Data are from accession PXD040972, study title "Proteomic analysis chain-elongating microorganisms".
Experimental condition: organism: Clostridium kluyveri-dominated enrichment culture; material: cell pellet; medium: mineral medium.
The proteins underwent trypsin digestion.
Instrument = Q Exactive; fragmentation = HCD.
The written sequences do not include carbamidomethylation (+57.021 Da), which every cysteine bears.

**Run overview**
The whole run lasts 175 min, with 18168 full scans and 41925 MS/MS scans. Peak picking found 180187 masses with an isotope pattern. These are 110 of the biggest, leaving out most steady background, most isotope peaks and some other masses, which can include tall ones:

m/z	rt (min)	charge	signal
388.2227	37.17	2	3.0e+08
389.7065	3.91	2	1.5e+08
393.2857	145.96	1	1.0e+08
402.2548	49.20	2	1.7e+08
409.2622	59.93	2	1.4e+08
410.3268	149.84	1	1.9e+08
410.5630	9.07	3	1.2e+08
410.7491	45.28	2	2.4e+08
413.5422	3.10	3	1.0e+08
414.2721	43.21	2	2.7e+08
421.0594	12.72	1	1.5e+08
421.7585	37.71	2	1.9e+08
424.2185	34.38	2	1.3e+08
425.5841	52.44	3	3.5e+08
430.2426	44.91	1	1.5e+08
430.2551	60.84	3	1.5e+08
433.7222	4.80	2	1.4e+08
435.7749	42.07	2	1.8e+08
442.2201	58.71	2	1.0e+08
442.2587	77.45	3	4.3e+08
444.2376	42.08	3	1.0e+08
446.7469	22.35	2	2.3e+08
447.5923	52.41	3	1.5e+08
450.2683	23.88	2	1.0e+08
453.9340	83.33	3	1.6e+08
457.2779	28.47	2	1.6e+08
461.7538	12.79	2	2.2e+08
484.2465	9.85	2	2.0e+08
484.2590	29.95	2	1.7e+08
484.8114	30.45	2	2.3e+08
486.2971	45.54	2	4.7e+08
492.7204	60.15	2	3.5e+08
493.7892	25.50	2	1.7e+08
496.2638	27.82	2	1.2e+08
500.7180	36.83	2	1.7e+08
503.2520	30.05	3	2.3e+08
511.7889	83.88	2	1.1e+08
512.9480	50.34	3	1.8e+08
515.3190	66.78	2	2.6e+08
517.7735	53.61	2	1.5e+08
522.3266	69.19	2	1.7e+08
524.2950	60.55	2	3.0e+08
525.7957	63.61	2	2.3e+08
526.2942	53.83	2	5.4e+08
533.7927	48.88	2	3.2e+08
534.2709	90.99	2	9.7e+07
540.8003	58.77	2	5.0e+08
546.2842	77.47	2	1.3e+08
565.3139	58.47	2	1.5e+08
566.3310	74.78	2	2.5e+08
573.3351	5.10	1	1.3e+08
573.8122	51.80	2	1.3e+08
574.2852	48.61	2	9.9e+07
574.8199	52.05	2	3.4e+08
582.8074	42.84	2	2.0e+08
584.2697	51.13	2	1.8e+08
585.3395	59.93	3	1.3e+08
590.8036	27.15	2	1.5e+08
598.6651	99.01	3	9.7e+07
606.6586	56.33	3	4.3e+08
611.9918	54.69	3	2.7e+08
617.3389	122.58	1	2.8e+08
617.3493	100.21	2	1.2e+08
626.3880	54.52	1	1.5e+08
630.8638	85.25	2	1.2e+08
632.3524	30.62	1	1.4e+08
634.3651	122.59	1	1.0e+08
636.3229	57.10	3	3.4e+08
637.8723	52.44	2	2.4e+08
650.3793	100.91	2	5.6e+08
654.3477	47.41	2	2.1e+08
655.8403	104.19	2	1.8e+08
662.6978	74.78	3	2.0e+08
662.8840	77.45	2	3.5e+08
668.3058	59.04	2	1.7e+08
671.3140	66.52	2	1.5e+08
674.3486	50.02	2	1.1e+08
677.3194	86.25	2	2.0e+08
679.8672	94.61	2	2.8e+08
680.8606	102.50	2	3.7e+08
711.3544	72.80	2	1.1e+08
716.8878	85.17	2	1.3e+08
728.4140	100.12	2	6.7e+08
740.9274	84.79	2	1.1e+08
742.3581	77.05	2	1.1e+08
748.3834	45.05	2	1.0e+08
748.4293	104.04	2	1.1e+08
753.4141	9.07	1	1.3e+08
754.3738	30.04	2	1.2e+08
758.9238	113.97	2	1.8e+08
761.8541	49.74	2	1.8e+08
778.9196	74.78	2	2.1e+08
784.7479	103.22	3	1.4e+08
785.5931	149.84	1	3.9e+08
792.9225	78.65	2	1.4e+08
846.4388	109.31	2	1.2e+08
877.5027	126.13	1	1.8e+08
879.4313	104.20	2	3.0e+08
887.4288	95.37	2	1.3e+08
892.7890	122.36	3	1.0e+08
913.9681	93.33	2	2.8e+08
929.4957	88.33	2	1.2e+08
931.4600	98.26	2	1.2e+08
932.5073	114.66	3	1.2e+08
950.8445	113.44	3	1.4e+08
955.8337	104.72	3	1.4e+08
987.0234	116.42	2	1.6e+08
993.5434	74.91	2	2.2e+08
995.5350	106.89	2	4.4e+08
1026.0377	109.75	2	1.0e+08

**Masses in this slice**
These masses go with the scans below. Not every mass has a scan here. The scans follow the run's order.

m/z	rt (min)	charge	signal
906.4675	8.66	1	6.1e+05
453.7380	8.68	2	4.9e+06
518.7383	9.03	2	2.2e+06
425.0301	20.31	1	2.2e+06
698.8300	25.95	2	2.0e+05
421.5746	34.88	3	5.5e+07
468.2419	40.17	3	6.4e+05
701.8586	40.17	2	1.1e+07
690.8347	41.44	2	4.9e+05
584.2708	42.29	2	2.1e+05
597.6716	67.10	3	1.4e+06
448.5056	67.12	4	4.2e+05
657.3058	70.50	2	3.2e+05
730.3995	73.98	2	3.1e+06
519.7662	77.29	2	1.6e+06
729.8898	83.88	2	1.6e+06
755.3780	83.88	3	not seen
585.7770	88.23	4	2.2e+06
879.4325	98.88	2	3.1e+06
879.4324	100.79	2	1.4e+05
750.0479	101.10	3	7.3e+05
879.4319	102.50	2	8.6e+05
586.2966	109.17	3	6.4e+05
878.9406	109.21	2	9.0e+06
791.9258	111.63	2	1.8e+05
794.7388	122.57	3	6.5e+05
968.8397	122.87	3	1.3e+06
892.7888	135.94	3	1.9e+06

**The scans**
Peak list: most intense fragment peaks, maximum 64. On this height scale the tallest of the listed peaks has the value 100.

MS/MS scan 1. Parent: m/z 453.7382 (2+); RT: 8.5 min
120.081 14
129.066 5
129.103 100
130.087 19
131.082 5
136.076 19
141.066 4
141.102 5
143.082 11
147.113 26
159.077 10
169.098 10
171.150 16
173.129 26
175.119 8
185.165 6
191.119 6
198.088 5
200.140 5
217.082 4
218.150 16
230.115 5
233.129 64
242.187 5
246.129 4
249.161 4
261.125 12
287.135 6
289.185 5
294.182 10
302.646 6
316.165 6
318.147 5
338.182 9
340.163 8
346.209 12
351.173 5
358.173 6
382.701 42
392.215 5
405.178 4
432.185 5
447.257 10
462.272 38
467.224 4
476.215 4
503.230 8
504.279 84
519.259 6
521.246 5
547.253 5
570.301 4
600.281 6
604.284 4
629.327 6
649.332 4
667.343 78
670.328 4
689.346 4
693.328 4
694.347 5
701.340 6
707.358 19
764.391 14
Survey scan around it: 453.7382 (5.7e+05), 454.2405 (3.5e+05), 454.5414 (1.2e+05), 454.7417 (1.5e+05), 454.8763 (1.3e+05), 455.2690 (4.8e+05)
What it could be:
#1 AAPYGTGAAK [near certain]
Fragment matches:
147.113	y1
218.150	y2
289.185	y3
346.209	y4
447.257	y5
504.279	y6
667.343	y7
764.391	y8
382.701	y8++
143.082	b2
129.103	y1-H2O
130.087	y1-NH3
200.140	y2-H2O
649.332	y7-H2O
600.281	b7-H2O
230.115	int(TGA)
287.135	int(GTGA)
318.147	int(PYG)
476.215	int(PYGTG)
547.253	int(PYGTGA)
136.076	Imm-Y

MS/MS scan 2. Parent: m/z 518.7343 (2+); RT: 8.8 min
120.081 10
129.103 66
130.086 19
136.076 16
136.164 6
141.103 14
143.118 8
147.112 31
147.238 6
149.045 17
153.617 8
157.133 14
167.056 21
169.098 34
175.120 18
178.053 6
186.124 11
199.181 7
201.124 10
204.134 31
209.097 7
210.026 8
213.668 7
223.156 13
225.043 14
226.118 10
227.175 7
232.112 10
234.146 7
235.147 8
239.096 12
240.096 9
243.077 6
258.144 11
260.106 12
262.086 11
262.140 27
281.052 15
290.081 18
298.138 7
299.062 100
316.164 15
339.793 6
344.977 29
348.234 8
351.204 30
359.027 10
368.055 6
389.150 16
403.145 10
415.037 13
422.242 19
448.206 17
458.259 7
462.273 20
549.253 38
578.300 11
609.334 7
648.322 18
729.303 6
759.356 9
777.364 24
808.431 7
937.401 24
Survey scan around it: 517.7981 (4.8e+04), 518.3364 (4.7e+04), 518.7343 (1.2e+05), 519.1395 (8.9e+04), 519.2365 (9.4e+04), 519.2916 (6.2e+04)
What it could be:
#1 VCEVTGEDK [near certain]
Fragment matches:
147.112	y1
262.140	y2
448.206	y4
549.253	y5
648.322	y6
777.364	y7
937.401	y8
260.106	b2
389.150	b3
129.103	y1-H2O
130.086	y1-NH3
759.356	y7-H2O
232.112	a2
258.144	int(VTG)
403.145	int(TGED)

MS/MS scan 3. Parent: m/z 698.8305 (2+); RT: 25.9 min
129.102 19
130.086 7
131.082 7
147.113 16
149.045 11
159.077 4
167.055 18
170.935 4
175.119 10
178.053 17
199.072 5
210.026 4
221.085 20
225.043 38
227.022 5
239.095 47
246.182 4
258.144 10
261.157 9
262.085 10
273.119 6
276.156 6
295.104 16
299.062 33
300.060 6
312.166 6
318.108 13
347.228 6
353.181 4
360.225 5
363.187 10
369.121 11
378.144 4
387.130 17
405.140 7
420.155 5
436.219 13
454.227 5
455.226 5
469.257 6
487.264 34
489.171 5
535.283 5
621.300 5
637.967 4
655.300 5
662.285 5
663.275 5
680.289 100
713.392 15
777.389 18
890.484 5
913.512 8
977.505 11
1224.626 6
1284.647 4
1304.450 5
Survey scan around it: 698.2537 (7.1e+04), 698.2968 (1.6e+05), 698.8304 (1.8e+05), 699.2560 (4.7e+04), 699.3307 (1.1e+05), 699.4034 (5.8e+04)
What it could be:
#1 SANM[Oxidation]SIGVNM[Oxidation]VNK [very likely]
Fragment matches:
147.113	y1
261.157	y2
360.225	y3
621.300	y5
777.389	y7
890.484	y8
977.505	y9
159.077	b2
273.119	b3
420.155	b4
129.102	y1-H2O
130.086	y1-NH3
713.392	y7-CH4SO
913.512	y9-CH4SO
489.171	b5-H2O
131.082	a2

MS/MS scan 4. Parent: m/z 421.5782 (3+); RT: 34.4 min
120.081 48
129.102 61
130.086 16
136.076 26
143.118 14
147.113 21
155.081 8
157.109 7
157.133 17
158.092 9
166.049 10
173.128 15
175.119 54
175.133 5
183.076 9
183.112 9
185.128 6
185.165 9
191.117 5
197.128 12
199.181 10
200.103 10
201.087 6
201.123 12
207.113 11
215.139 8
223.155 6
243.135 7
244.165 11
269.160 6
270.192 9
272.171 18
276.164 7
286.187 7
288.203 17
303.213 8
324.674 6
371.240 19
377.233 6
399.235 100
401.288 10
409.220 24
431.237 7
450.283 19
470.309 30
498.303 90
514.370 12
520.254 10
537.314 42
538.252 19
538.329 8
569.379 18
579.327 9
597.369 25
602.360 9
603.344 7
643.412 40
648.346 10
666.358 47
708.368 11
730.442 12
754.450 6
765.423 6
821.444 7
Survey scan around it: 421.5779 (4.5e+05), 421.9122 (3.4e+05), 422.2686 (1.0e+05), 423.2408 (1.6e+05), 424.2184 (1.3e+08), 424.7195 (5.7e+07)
What it could be:
#1 RLEVVESFRK [near certain]
Fragment matches:
147.113	y1
303.213	y2
450.283	y3
537.314	y4
269.160	y4++
666.358	y5
765.423	y6
270.192	b2
399.235	b3
498.303	b4
597.369	b5
129.102	y1-H2O
130.086	y1-NH3
286.187	y2-NH3
648.346	y5-H2O
324.674	y5-H2O++
191.117	b3-H2O++
371.240	a3
470.309	a4
569.379	a5
215.139	int(LE-CO)
243.135	int(LE)
520.254	int(ESFR)
120.081	Imm-F

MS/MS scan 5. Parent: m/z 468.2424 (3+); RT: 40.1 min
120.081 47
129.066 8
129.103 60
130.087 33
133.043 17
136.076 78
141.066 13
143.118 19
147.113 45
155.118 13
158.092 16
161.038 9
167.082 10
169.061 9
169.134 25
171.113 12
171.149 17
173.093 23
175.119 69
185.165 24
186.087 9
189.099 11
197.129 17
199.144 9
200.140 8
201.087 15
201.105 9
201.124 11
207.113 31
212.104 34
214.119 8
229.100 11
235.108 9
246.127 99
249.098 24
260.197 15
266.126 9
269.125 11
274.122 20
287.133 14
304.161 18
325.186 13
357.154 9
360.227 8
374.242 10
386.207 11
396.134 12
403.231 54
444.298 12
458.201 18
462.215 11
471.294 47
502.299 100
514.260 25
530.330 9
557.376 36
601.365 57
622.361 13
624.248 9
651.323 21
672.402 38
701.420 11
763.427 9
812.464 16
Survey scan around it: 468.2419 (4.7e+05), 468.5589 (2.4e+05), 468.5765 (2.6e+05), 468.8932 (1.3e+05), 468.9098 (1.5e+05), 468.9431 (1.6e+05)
What it could be:
#1 CIGGGQGTAVVVER [near certain]
Fragment matches:
175.119	y1
304.161	y2
403.231	y3
502.299	y4
601.365	y5
672.402	y6
274.122	b2
158.092	y1-NH3
287.133	y2-NH3
386.207	y3-NH3
812.464	y8-H2O
133.043	a1
246.127	a2

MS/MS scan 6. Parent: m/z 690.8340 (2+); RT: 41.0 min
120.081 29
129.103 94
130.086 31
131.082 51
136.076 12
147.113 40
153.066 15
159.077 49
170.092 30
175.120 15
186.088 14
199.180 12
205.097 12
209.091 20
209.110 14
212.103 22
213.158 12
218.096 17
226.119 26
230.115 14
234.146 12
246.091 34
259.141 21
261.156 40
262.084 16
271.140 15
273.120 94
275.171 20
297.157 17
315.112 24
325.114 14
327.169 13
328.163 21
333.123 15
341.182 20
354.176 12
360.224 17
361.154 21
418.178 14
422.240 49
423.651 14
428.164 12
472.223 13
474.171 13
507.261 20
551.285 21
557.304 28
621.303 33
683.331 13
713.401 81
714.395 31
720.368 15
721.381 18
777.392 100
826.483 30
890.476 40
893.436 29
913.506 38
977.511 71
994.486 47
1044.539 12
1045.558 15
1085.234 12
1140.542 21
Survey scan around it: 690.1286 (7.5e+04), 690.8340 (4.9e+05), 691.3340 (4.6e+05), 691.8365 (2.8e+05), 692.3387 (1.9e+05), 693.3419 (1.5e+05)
Relative to scan 3, this peptide measures about 15.99 Da lighter. Shared peaks include that scan's b3, y1, y2, y3, y5, y7, y8 and y9.
What it could be:
#1 SANMSIGVNM[Oxidation]VNK [near certain]
Fragment matches:
147.113	y1
261.156	y2
360.224	y3
507.261	y4
621.303	y5
720.368	y6
777.392	y7
890.476	y8
977.511	y9
159.077	b2
273.120	b3
129.103	y1-H2O
130.086	y1-NH3
557.304	y5-CH4SO
826.483	y8-CH4SO
913.506	y9-CH4SO
131.082	a2
271.140	int(GVN)
315.112	int(NMS-H2O)
333.123	int(NMS)
361.154	int(VNM[Oxidation])
418.178	int(GVNM[Oxidation])

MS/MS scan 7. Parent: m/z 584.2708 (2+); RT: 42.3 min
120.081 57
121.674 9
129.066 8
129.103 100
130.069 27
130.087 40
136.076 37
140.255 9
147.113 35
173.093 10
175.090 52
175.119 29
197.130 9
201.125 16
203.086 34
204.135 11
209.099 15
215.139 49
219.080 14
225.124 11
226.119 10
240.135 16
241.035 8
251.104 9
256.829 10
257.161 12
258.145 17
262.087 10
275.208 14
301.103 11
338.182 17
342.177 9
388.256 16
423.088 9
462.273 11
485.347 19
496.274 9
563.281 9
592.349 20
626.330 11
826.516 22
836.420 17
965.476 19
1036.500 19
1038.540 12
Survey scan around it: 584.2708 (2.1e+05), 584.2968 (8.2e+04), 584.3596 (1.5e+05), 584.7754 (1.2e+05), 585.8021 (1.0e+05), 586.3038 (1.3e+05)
What it could be:
#1 MAEEDGFIQK [near certain]
Fragment matches:
147.113	y1
388.256	y3
592.349	y5
836.420	y7
1036.500	y9
203.086	b2
129.103	y1-H2O
130.087	y1-NH3
257.161	y2-H2O
258.145	y2-NH3
175.090	a2
120.081	Imm-F

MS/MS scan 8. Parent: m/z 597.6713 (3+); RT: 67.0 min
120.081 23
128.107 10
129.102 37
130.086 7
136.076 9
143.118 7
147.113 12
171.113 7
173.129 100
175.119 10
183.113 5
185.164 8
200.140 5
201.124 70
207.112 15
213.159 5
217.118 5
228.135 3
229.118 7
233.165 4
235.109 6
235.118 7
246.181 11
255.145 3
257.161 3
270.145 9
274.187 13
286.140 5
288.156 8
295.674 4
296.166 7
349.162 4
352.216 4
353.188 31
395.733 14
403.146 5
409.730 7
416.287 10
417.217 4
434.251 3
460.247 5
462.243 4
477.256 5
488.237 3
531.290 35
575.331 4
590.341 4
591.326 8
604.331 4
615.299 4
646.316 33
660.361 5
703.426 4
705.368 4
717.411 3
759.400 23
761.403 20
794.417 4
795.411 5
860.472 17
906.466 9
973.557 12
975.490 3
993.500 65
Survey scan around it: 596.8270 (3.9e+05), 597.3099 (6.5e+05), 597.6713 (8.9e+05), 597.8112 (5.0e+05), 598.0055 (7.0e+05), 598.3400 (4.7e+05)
What it could be:
#1 DIKPHNILVTEDGIVK [near certain]
Fragment matches:
147.113	y1
246.181	y2
416.287	y4
660.361	y6
761.403	y7
860.472	y8
973.557	y9
229.118	b2
591.326	b5
296.166	b5++
705.368	b6
353.188	b6++
409.730	b7++
129.102	y1-H2O
130.086	y1-NH3
201.124	a2
286.140	int(DGI)
349.162	int(PHN)
403.146	int(TEDG)
462.243	int(PHNI)
477.256	int(KPHN)
575.331	int(PHNIL)
Likely co-fragmented peptide: TVSFIDAGEVR, 2+, precursor 597.31. Ions: y1 175.119, y2 274.187, b3 288.156, y5 531.290, y6 646.316, y7 759.400, y8 906.466, y9 993.500

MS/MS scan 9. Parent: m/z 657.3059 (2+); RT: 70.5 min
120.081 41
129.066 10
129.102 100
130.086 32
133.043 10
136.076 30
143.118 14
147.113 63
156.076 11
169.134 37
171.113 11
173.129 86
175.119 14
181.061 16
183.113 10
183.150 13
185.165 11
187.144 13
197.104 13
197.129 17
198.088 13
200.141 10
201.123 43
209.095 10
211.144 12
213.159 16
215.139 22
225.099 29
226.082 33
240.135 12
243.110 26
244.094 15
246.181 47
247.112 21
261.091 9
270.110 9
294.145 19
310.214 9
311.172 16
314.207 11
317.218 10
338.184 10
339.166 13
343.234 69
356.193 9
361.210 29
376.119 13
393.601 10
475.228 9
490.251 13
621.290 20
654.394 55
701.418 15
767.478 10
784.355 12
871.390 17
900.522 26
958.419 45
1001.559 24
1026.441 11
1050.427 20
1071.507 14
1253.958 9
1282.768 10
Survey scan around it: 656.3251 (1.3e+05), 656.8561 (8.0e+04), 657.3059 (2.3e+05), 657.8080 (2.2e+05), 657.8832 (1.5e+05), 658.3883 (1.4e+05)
What it could be:
#1 QNLSSYMEDVK [near certain]
Fragment matches:
147.113	y1
246.181	y2
361.210	y3
490.251	y4
621.290	y5
784.355	y6
871.390	y7
958.419	y8
1071.507	y9
243.110	b2
356.193	b3
129.102	y1-H2O
130.086	y1-NH3
225.099	b2-H2O
226.082	b2-NH3
338.184	b3-H2O
339.166	b3-NH3
1050.427	b9-H2O
376.119	int(MED)
136.076	Imm-Y

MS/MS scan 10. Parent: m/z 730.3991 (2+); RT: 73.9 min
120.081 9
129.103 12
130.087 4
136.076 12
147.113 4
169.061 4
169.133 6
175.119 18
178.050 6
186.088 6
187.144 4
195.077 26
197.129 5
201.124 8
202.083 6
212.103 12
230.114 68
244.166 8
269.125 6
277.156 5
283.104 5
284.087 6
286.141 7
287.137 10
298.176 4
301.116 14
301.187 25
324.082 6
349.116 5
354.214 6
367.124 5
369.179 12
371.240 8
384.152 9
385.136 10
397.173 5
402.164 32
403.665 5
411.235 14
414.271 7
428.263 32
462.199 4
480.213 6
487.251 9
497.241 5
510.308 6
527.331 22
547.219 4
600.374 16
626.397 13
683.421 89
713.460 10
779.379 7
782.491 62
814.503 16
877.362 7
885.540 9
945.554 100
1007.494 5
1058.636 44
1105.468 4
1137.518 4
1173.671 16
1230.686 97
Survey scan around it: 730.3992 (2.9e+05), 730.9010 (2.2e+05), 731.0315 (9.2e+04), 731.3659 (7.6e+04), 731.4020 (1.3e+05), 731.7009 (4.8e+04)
What it could be:
#1 TQGDIYVGVVGPVR [near certain]
Fragment matches:
175.119	y1
371.240	y3
428.263	y4
527.331	y5
626.397	y6
683.421	y7
782.491	y8
945.554	y9
1058.636	y10
1173.671	y11
1230.686	y12
230.114	b2
287.137	b3
402.164	b4
354.214	y3-NH3
411.235	y4-NH3
510.308	y5-NH3
212.103	b2-H2O
269.125	b3-H2O
384.152	b4-H2O
385.136	b4-NH3
497.241	b5-H2O
169.133	int(PV-CO)
186.088	int(QG)
197.129	int(PV)
277.156	int(IY)
286.141	int(GDI)
301.116	int(QGD)
136.076	Imm-Y

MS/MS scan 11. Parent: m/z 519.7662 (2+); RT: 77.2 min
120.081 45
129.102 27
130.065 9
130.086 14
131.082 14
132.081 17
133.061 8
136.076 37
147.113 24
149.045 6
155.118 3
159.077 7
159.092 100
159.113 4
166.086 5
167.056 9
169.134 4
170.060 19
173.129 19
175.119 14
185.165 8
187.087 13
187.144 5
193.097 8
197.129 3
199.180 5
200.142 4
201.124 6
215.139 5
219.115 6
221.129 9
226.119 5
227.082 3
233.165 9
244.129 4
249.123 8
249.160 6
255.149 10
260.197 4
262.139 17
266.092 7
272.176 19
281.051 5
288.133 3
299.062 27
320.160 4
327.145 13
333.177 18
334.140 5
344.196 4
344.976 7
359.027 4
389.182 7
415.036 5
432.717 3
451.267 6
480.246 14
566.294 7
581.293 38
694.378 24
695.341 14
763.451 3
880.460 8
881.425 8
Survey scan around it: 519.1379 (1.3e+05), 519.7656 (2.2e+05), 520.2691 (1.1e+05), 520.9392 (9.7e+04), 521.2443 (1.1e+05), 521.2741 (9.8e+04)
What it could be:
#1 GTWITFADK [near certain]
Fragment matches:
147.113	y1
262.139	y2
333.177	y3
480.246	y4
581.293	y5
694.378	y6
880.460	y7
159.077	b2
129.102	y1-H2O
130.086	y1-NH3
244.129	y2-H2O
327.145	b3-H2O
131.082	a2
187.144	int(IT-CO)
197.129	int(IT-H2O)
215.139	int(IT)
219.115	int(FA)
221.129	int(TF-CO)
249.123	int(TF)
288.133	int(TW)
320.160	int(TFA)
334.140	int(FAD)
120.081	Imm-F
159.092	Imm-W

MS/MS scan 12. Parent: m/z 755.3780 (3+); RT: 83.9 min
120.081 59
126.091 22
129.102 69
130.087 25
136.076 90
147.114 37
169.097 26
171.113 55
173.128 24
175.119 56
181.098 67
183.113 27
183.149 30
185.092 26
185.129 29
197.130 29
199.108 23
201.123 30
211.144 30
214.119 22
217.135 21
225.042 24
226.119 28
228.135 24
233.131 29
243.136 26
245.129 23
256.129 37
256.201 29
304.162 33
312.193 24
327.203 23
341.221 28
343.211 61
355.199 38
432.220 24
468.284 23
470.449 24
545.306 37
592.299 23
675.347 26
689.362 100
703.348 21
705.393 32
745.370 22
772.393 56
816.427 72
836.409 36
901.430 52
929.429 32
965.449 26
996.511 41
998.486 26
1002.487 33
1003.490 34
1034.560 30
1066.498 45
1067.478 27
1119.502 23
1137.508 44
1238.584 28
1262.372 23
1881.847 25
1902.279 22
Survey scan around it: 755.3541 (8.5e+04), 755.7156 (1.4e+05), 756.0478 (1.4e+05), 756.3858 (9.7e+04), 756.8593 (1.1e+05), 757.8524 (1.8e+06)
What it could be:
#1 IPSAVGYQPTLATEM[Oxidation]GSLQER [near certain]
Fragment matches:
175.119	y1
304.162	y2
432.220	y3
545.306	y4
689.362	y6
836.409	y7
965.449	y8
1066.498	y9
1137.508	y10
211.144	b2
468.284	b5
816.427	b8
772.393	y7-CH4SO
1002.487	y9-CH4SO
1119.502	y10-H2O
996.511	b10-H2O
183.149	a2
228.135	int(AVG)
256.129	int(PSA)
312.193	int(PTL)
355.199	int(PSAV)
136.076	Imm-Y
1003.490	y9-CH4SO 13C

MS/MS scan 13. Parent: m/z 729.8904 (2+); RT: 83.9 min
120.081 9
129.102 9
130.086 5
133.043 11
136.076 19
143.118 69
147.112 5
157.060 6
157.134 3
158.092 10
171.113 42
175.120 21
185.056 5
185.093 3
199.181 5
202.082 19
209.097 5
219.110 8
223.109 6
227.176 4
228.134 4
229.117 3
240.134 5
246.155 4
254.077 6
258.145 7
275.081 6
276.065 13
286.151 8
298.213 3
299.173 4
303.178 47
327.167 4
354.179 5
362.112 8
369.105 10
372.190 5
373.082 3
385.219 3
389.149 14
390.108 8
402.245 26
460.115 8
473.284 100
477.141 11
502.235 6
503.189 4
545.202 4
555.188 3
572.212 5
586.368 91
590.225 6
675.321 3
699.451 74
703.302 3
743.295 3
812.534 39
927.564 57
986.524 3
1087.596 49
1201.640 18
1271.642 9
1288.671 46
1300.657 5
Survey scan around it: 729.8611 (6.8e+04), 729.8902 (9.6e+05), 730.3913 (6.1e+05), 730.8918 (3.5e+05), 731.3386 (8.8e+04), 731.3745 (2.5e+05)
What it could be:
#1 AVSNCDLLIAVGAR [near certain]
Fragment matches:
175.120	y1
246.155	y2
303.178	y3
402.245	y4
473.284	y5
586.368	y6
699.451	y7
812.534	y8
927.564	y9
1087.596	y10
1201.640	y11
1288.671	y12
171.113	b2
258.145	b3
372.190	b4
158.092	y1-NH3
286.151	y3-NH3
385.219	y4-NH3
1271.642	y12-NH3
240.134	b3-H2O
354.179	b4-H2O
743.295	b7-NH3
143.118	a2
199.181	int(LL-CO)
202.082	int(SN)
227.176	int(LL)
228.134	int(AVG)
229.117	int(DL)
275.081	int(NC)
276.065	int(CD)
298.213	int(LIA)
299.173	int(AVGA)
362.112	int(SNC)
389.149	int(CDL)
390.108	int(NCD)
477.141	int(SNCD)
502.235	int(CDLL)
503.189	int(NCDL)
133.043	Imm-C(cam)

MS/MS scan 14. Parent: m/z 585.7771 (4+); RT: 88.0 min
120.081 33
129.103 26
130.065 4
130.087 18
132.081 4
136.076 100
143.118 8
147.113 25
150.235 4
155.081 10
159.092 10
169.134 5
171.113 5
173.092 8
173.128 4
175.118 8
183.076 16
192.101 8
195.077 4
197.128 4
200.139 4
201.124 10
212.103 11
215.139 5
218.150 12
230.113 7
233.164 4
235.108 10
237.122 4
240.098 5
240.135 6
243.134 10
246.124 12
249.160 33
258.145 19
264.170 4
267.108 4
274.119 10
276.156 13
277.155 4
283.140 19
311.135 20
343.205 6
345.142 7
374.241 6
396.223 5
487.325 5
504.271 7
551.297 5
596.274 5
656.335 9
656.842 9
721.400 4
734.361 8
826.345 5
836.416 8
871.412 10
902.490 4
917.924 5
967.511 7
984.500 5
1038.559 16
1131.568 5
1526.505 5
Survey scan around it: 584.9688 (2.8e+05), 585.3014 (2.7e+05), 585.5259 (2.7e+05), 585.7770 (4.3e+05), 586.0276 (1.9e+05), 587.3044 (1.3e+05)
What it could be:
#1 LYTQDFSSEHFIHTELDEK as its M+1 isotope [very likely]
Fragment matches:
147.113	y1
276.156	y2
504.271	y4
734.361	y6
871.412	y7
984.500	y8
1131.568	y9
277.155	b2
129.103	y1-H2O
130.087	y1-NH3
258.145	y2-H2O
249.160	a2
212.103	int(TQ-H2O)
215.139	int(EL-CO)
230.113	int(TQ)
235.108	int(FS)
243.134	int(EL)
267.108	int(EH)
345.142	int(TQD)
120.081	Imm-F
136.076	Imm-Y

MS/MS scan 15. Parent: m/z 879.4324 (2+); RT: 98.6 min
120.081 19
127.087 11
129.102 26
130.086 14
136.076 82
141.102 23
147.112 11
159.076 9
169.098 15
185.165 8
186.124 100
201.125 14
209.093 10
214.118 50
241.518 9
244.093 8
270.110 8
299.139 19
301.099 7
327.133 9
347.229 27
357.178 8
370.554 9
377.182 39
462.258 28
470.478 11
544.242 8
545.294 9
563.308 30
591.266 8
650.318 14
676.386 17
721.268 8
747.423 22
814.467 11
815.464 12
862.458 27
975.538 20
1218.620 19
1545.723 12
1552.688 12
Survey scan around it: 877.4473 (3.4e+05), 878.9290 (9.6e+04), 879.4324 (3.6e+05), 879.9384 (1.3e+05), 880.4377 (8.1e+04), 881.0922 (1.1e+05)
What it could be:
#1 NVYYNEIDALTN[Deamidated]SIK [near certain]
Fragment matches:
147.112	y1
347.229	y3
462.258	y4
563.308	y5
676.386	y6
747.423	y7
862.458	y8
975.538	y9
1218.620	y11
214.118	b2
377.182	b3
129.102	y1-H2O
130.086	y1-NH3
545.294	y5-H2O
186.124	a2
201.125	int(SI)
244.093	int(NE)
299.139	int(YY-CO)
327.133	int(YY)
357.178	int(NEI)
136.076	Imm-Y

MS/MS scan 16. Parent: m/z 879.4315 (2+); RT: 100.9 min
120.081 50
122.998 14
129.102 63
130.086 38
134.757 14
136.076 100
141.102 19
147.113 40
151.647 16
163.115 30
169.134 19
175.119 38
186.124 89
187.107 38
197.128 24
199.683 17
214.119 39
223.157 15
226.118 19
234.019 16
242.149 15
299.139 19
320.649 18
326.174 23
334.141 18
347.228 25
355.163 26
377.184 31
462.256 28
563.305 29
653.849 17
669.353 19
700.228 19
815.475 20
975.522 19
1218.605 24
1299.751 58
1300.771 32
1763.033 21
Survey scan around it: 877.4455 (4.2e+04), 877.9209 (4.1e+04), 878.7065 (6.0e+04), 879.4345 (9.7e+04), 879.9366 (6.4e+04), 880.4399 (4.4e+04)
The same precursor as scan 15, but 2 min later. Recurring here: scan 15's b2, b3, y1, y3, y4, y5, y9 and y11.
What it could be:
#1 NVYYNEIDALTN[Deamidated]SIK [near certain]
Fragment matches:
147.113	y1
347.228	y3
462.256	y4
563.305	y5
975.522	y9
1218.605	y11
214.119	b2
377.184	b3
129.102	y1-H2O
130.086	y1-NH3
186.124	a2
136.076	Imm-Y

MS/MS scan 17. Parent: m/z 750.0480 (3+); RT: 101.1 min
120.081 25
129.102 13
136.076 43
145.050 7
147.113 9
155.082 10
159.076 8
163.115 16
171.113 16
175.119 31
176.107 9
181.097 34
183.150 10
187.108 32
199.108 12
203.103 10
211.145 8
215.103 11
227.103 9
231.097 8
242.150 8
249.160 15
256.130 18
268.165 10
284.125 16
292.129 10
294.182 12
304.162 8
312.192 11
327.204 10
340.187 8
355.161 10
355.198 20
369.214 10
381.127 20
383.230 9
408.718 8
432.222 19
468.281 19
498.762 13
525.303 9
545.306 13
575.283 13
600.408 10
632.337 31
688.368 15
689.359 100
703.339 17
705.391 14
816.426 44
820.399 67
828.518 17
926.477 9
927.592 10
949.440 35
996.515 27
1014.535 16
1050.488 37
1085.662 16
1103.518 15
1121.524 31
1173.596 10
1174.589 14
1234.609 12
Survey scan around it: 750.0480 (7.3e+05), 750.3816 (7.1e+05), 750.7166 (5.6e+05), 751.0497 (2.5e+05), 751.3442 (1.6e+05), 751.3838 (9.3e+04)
Relative to scan 12, the neutral mass is about 15.99 Da lighter. Recurring here: scan 12's b2, b5, b8, y1, y2, y3, y4 and y6. Shifted by that mass: that scan's y7 to 820.399, y8 to 949.440, y9 to 1050.488, y10 to 1121.524.
What it could be:
#1 IPSAVGYQPTLATEMGSLQER [near certain]
Fragment matches:
175.119	y1
304.162	y2
432.222	y3
545.306	y4
632.337	y5
689.359	y6
820.399	y7
949.440	y8
1050.488	y9
1121.524	y10
1234.609	y11
211.145	b2
369.214	b4
468.281	b5
525.303	b6
688.368	b7
816.426	b8
1014.535	b10
1103.518	y10-H2O
996.515	b10-H2O
183.150	a2
159.076	int(SA)
171.113	int(AV)
181.097	int(PT-H2O)
199.108	int(PT)
203.103	int(TE-CO)
231.097	int(TE)
242.150	int(LQ)
256.130	int(PSA)
292.129	int(YQ)
294.182	int(PTL-H2O)
312.192	int(PTL)
355.198	int(PSAV)
383.230	int(PTLA)
575.283	int(PSAVGY)
136.076	Imm-Y

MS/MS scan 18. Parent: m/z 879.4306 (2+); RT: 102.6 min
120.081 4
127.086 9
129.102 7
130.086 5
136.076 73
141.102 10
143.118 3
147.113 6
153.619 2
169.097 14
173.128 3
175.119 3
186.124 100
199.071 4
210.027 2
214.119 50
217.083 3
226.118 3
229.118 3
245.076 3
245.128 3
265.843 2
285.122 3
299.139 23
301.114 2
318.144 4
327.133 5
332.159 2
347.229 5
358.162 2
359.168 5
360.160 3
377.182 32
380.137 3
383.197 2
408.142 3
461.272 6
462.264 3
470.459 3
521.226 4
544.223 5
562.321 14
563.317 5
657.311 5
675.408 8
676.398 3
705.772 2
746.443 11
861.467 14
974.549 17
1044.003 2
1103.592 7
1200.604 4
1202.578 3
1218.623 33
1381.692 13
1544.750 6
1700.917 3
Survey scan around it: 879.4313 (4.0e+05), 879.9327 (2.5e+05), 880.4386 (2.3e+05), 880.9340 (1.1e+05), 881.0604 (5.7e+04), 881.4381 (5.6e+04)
Same precursor as scan 16, but 2 min later. A modification may sit on another residue here, which would move the fragments between the two sites. Recurring here: scan 16's b2, b3, y1, y3 and y11.
What it could be:
#1 NVYYN[Deamidated]EIDALTNSIK [near certain]
Fragment matches:
147.113	y1
347.229	y3
461.272	y4
562.321	y5
675.408	y6
746.443	y7
861.467	y8
974.549	y9
1103.592	y10
1218.623	y11
1381.692	y12
1544.750	y13
214.119	b2
377.182	b3
129.102	y1-H2O
130.086	y1-NH3
1200.604	y11-H2O
359.168	b3-H2O
360.160	b3-NH3
186.124	a2
217.083	int(N[Deamidated]E-CO)
229.118	int(ID)
245.076	int(N[Deamidated]E)
299.139	int(YY-CO)
327.133	int(YY)
358.162	int(N[Deamidated]EI)
408.142	int(YN[Deamidated]E)
521.226	int(YN[Deamidated]EI)
136.076	Imm-Y

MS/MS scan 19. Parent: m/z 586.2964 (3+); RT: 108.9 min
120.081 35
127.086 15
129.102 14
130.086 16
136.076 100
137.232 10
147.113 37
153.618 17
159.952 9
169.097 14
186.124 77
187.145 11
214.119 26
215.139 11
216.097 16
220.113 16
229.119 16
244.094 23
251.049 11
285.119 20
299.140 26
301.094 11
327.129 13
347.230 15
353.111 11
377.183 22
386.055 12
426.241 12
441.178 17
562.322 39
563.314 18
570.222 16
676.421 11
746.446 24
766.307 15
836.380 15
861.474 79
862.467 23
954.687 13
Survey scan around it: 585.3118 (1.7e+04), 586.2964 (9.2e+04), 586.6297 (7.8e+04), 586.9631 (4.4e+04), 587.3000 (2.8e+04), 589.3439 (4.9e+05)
Relative to scan 18, this peptide measures about 0.98 Da lighter. The peaks in common include scan 18's b2, b3, y1, y3, y5, y7 and y8.
What it could be:
#1 NVYYNEIDALTNSIK [near certain]
Fragment matches:
147.113	y1
347.230	y3
562.322	y5
746.446	y7
861.474	y8
214.119	b2
377.183	b3
129.102	y1-H2O
130.086	y1-NH3
766.307	b6-NH3
186.124	a2
187.145	int(LT-CO)
215.139	int(LT)
216.097	int(TN)
229.119	int(ID)
244.094	int(NE)
441.178	int(YYN)
570.222	int(YYNE)
136.076	Imm-Y

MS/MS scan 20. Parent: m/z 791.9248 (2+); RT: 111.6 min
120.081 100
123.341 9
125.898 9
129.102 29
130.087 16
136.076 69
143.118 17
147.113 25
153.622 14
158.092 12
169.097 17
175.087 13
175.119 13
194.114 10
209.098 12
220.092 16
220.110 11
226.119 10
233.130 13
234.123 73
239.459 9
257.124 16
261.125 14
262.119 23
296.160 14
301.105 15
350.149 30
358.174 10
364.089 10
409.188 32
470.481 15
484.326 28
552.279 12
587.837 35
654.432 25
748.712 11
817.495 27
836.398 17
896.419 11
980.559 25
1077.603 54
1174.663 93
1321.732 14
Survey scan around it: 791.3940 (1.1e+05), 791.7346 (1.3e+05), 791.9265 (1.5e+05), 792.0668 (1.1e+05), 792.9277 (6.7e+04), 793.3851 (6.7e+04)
What it could be:
#1 NFFPPYYAVPLVR [near certain]
Fragment matches:
175.119	y1
484.326	y4
654.432	y6
817.495	y7
980.559	y8
1077.603	y9
1174.663	y10
587.837	y10++
1321.732	y11
262.119	b2
409.188	b3
158.092	y1-NH3
234.123	a2
233.130	int(PY-CO)
261.125	int(PY)
120.081	Imm-F
136.076	Imm-Y

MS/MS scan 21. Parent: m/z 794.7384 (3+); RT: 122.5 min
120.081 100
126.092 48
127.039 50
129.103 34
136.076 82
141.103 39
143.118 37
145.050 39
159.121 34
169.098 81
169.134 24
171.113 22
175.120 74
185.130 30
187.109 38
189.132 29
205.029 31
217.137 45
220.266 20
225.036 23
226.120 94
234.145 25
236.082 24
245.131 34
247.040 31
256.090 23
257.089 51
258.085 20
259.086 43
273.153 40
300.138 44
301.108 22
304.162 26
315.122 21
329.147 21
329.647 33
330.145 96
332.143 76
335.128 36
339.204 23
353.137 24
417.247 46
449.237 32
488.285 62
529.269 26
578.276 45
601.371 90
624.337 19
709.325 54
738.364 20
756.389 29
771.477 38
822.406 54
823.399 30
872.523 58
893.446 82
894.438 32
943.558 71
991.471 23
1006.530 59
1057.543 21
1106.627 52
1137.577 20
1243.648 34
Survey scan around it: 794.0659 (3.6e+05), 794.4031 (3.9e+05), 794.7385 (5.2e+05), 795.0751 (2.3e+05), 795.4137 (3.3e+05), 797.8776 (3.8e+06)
What it could be:
#1 LGSGNLDVFATPAMIALMENTSK as its M+2 isotope [very likely]
Fragment matches:
234.145	y2
449.237	y4
578.276	y5
709.325	y6
822.406	y7
893.446	y8
1006.530	y9
1137.577	y10
171.113	b2
756.389	b8
1243.648	b13
129.103	y1-H2O
738.364	b8-H2O
1057.543	b11-H2O
143.118	a2
300.138	int(PAM)
120.081	Imm-F

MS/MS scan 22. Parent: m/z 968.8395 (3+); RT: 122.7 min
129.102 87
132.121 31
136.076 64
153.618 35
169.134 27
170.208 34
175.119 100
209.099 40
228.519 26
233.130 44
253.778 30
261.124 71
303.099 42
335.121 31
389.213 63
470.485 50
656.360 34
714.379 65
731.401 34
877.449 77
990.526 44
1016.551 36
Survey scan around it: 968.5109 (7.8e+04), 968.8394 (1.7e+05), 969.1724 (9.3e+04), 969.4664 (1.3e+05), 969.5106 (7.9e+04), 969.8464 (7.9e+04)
What it could be:
#1 YPVGTLEAALLADGVEADKLYPLDVDR as its M+1 isotope [toss-up]
Fragment matches:
175.119	y1
389.213	y3
714.379	y6
877.449	y7
990.526	y8
261.124	b2
233.130	a2
136.076	Imm-Y

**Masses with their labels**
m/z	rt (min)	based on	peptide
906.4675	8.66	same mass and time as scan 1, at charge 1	AAPYGTGAAK
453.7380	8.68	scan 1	AAPYGTGAAK
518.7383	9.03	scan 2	VCEVTGEDK
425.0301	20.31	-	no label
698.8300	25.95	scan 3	SANM[Oxidation]SIGVNM[Oxidation]VNK
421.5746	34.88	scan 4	RLEVVESFRK
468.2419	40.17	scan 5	CIGGGQGTAVVVER
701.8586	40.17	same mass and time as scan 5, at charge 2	CIGGGQGTAVVVER
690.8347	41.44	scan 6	SANMSIGVNM[Oxidation]VNK
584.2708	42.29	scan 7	MAEEDGFIQK
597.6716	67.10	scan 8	DIKPHNILVTEDGIVK
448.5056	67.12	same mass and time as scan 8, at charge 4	DIKPHNILVTEDGIVK
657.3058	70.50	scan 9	QNLSSYMEDVK
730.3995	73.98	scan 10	TQGDIYVGVVGPVR
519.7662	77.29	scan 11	GTWITFADK
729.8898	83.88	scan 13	AVSNCDLLIAVGAR
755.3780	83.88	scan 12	IPSAVGYQPTLATEM[Oxidation]GSLQER
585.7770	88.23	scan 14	LYTQDFSSEHFIHTELDEK as its M+1 isotope
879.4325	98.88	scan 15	NVYYNEIDALTN[Deamidated]SIK
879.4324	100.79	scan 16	NVYYNEIDALTN[Deamidated]SIK
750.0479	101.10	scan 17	IPSAVGYQPTLATEMGSLQER
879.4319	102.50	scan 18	NVYYN[Deamidated]EIDALTNSIK
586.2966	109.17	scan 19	NVYYNEIDALTNSIK
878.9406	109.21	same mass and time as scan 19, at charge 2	NVYYNEIDALTNSIK
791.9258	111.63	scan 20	NFFPPYYAVPLVR
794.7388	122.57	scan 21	LGSGNLDVFATPAMIALMENTSK as its M+2 isotope
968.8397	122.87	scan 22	YPVGTLEAALLADGVEADKLYPLDVDR as its M+1 isotope (uncertain)
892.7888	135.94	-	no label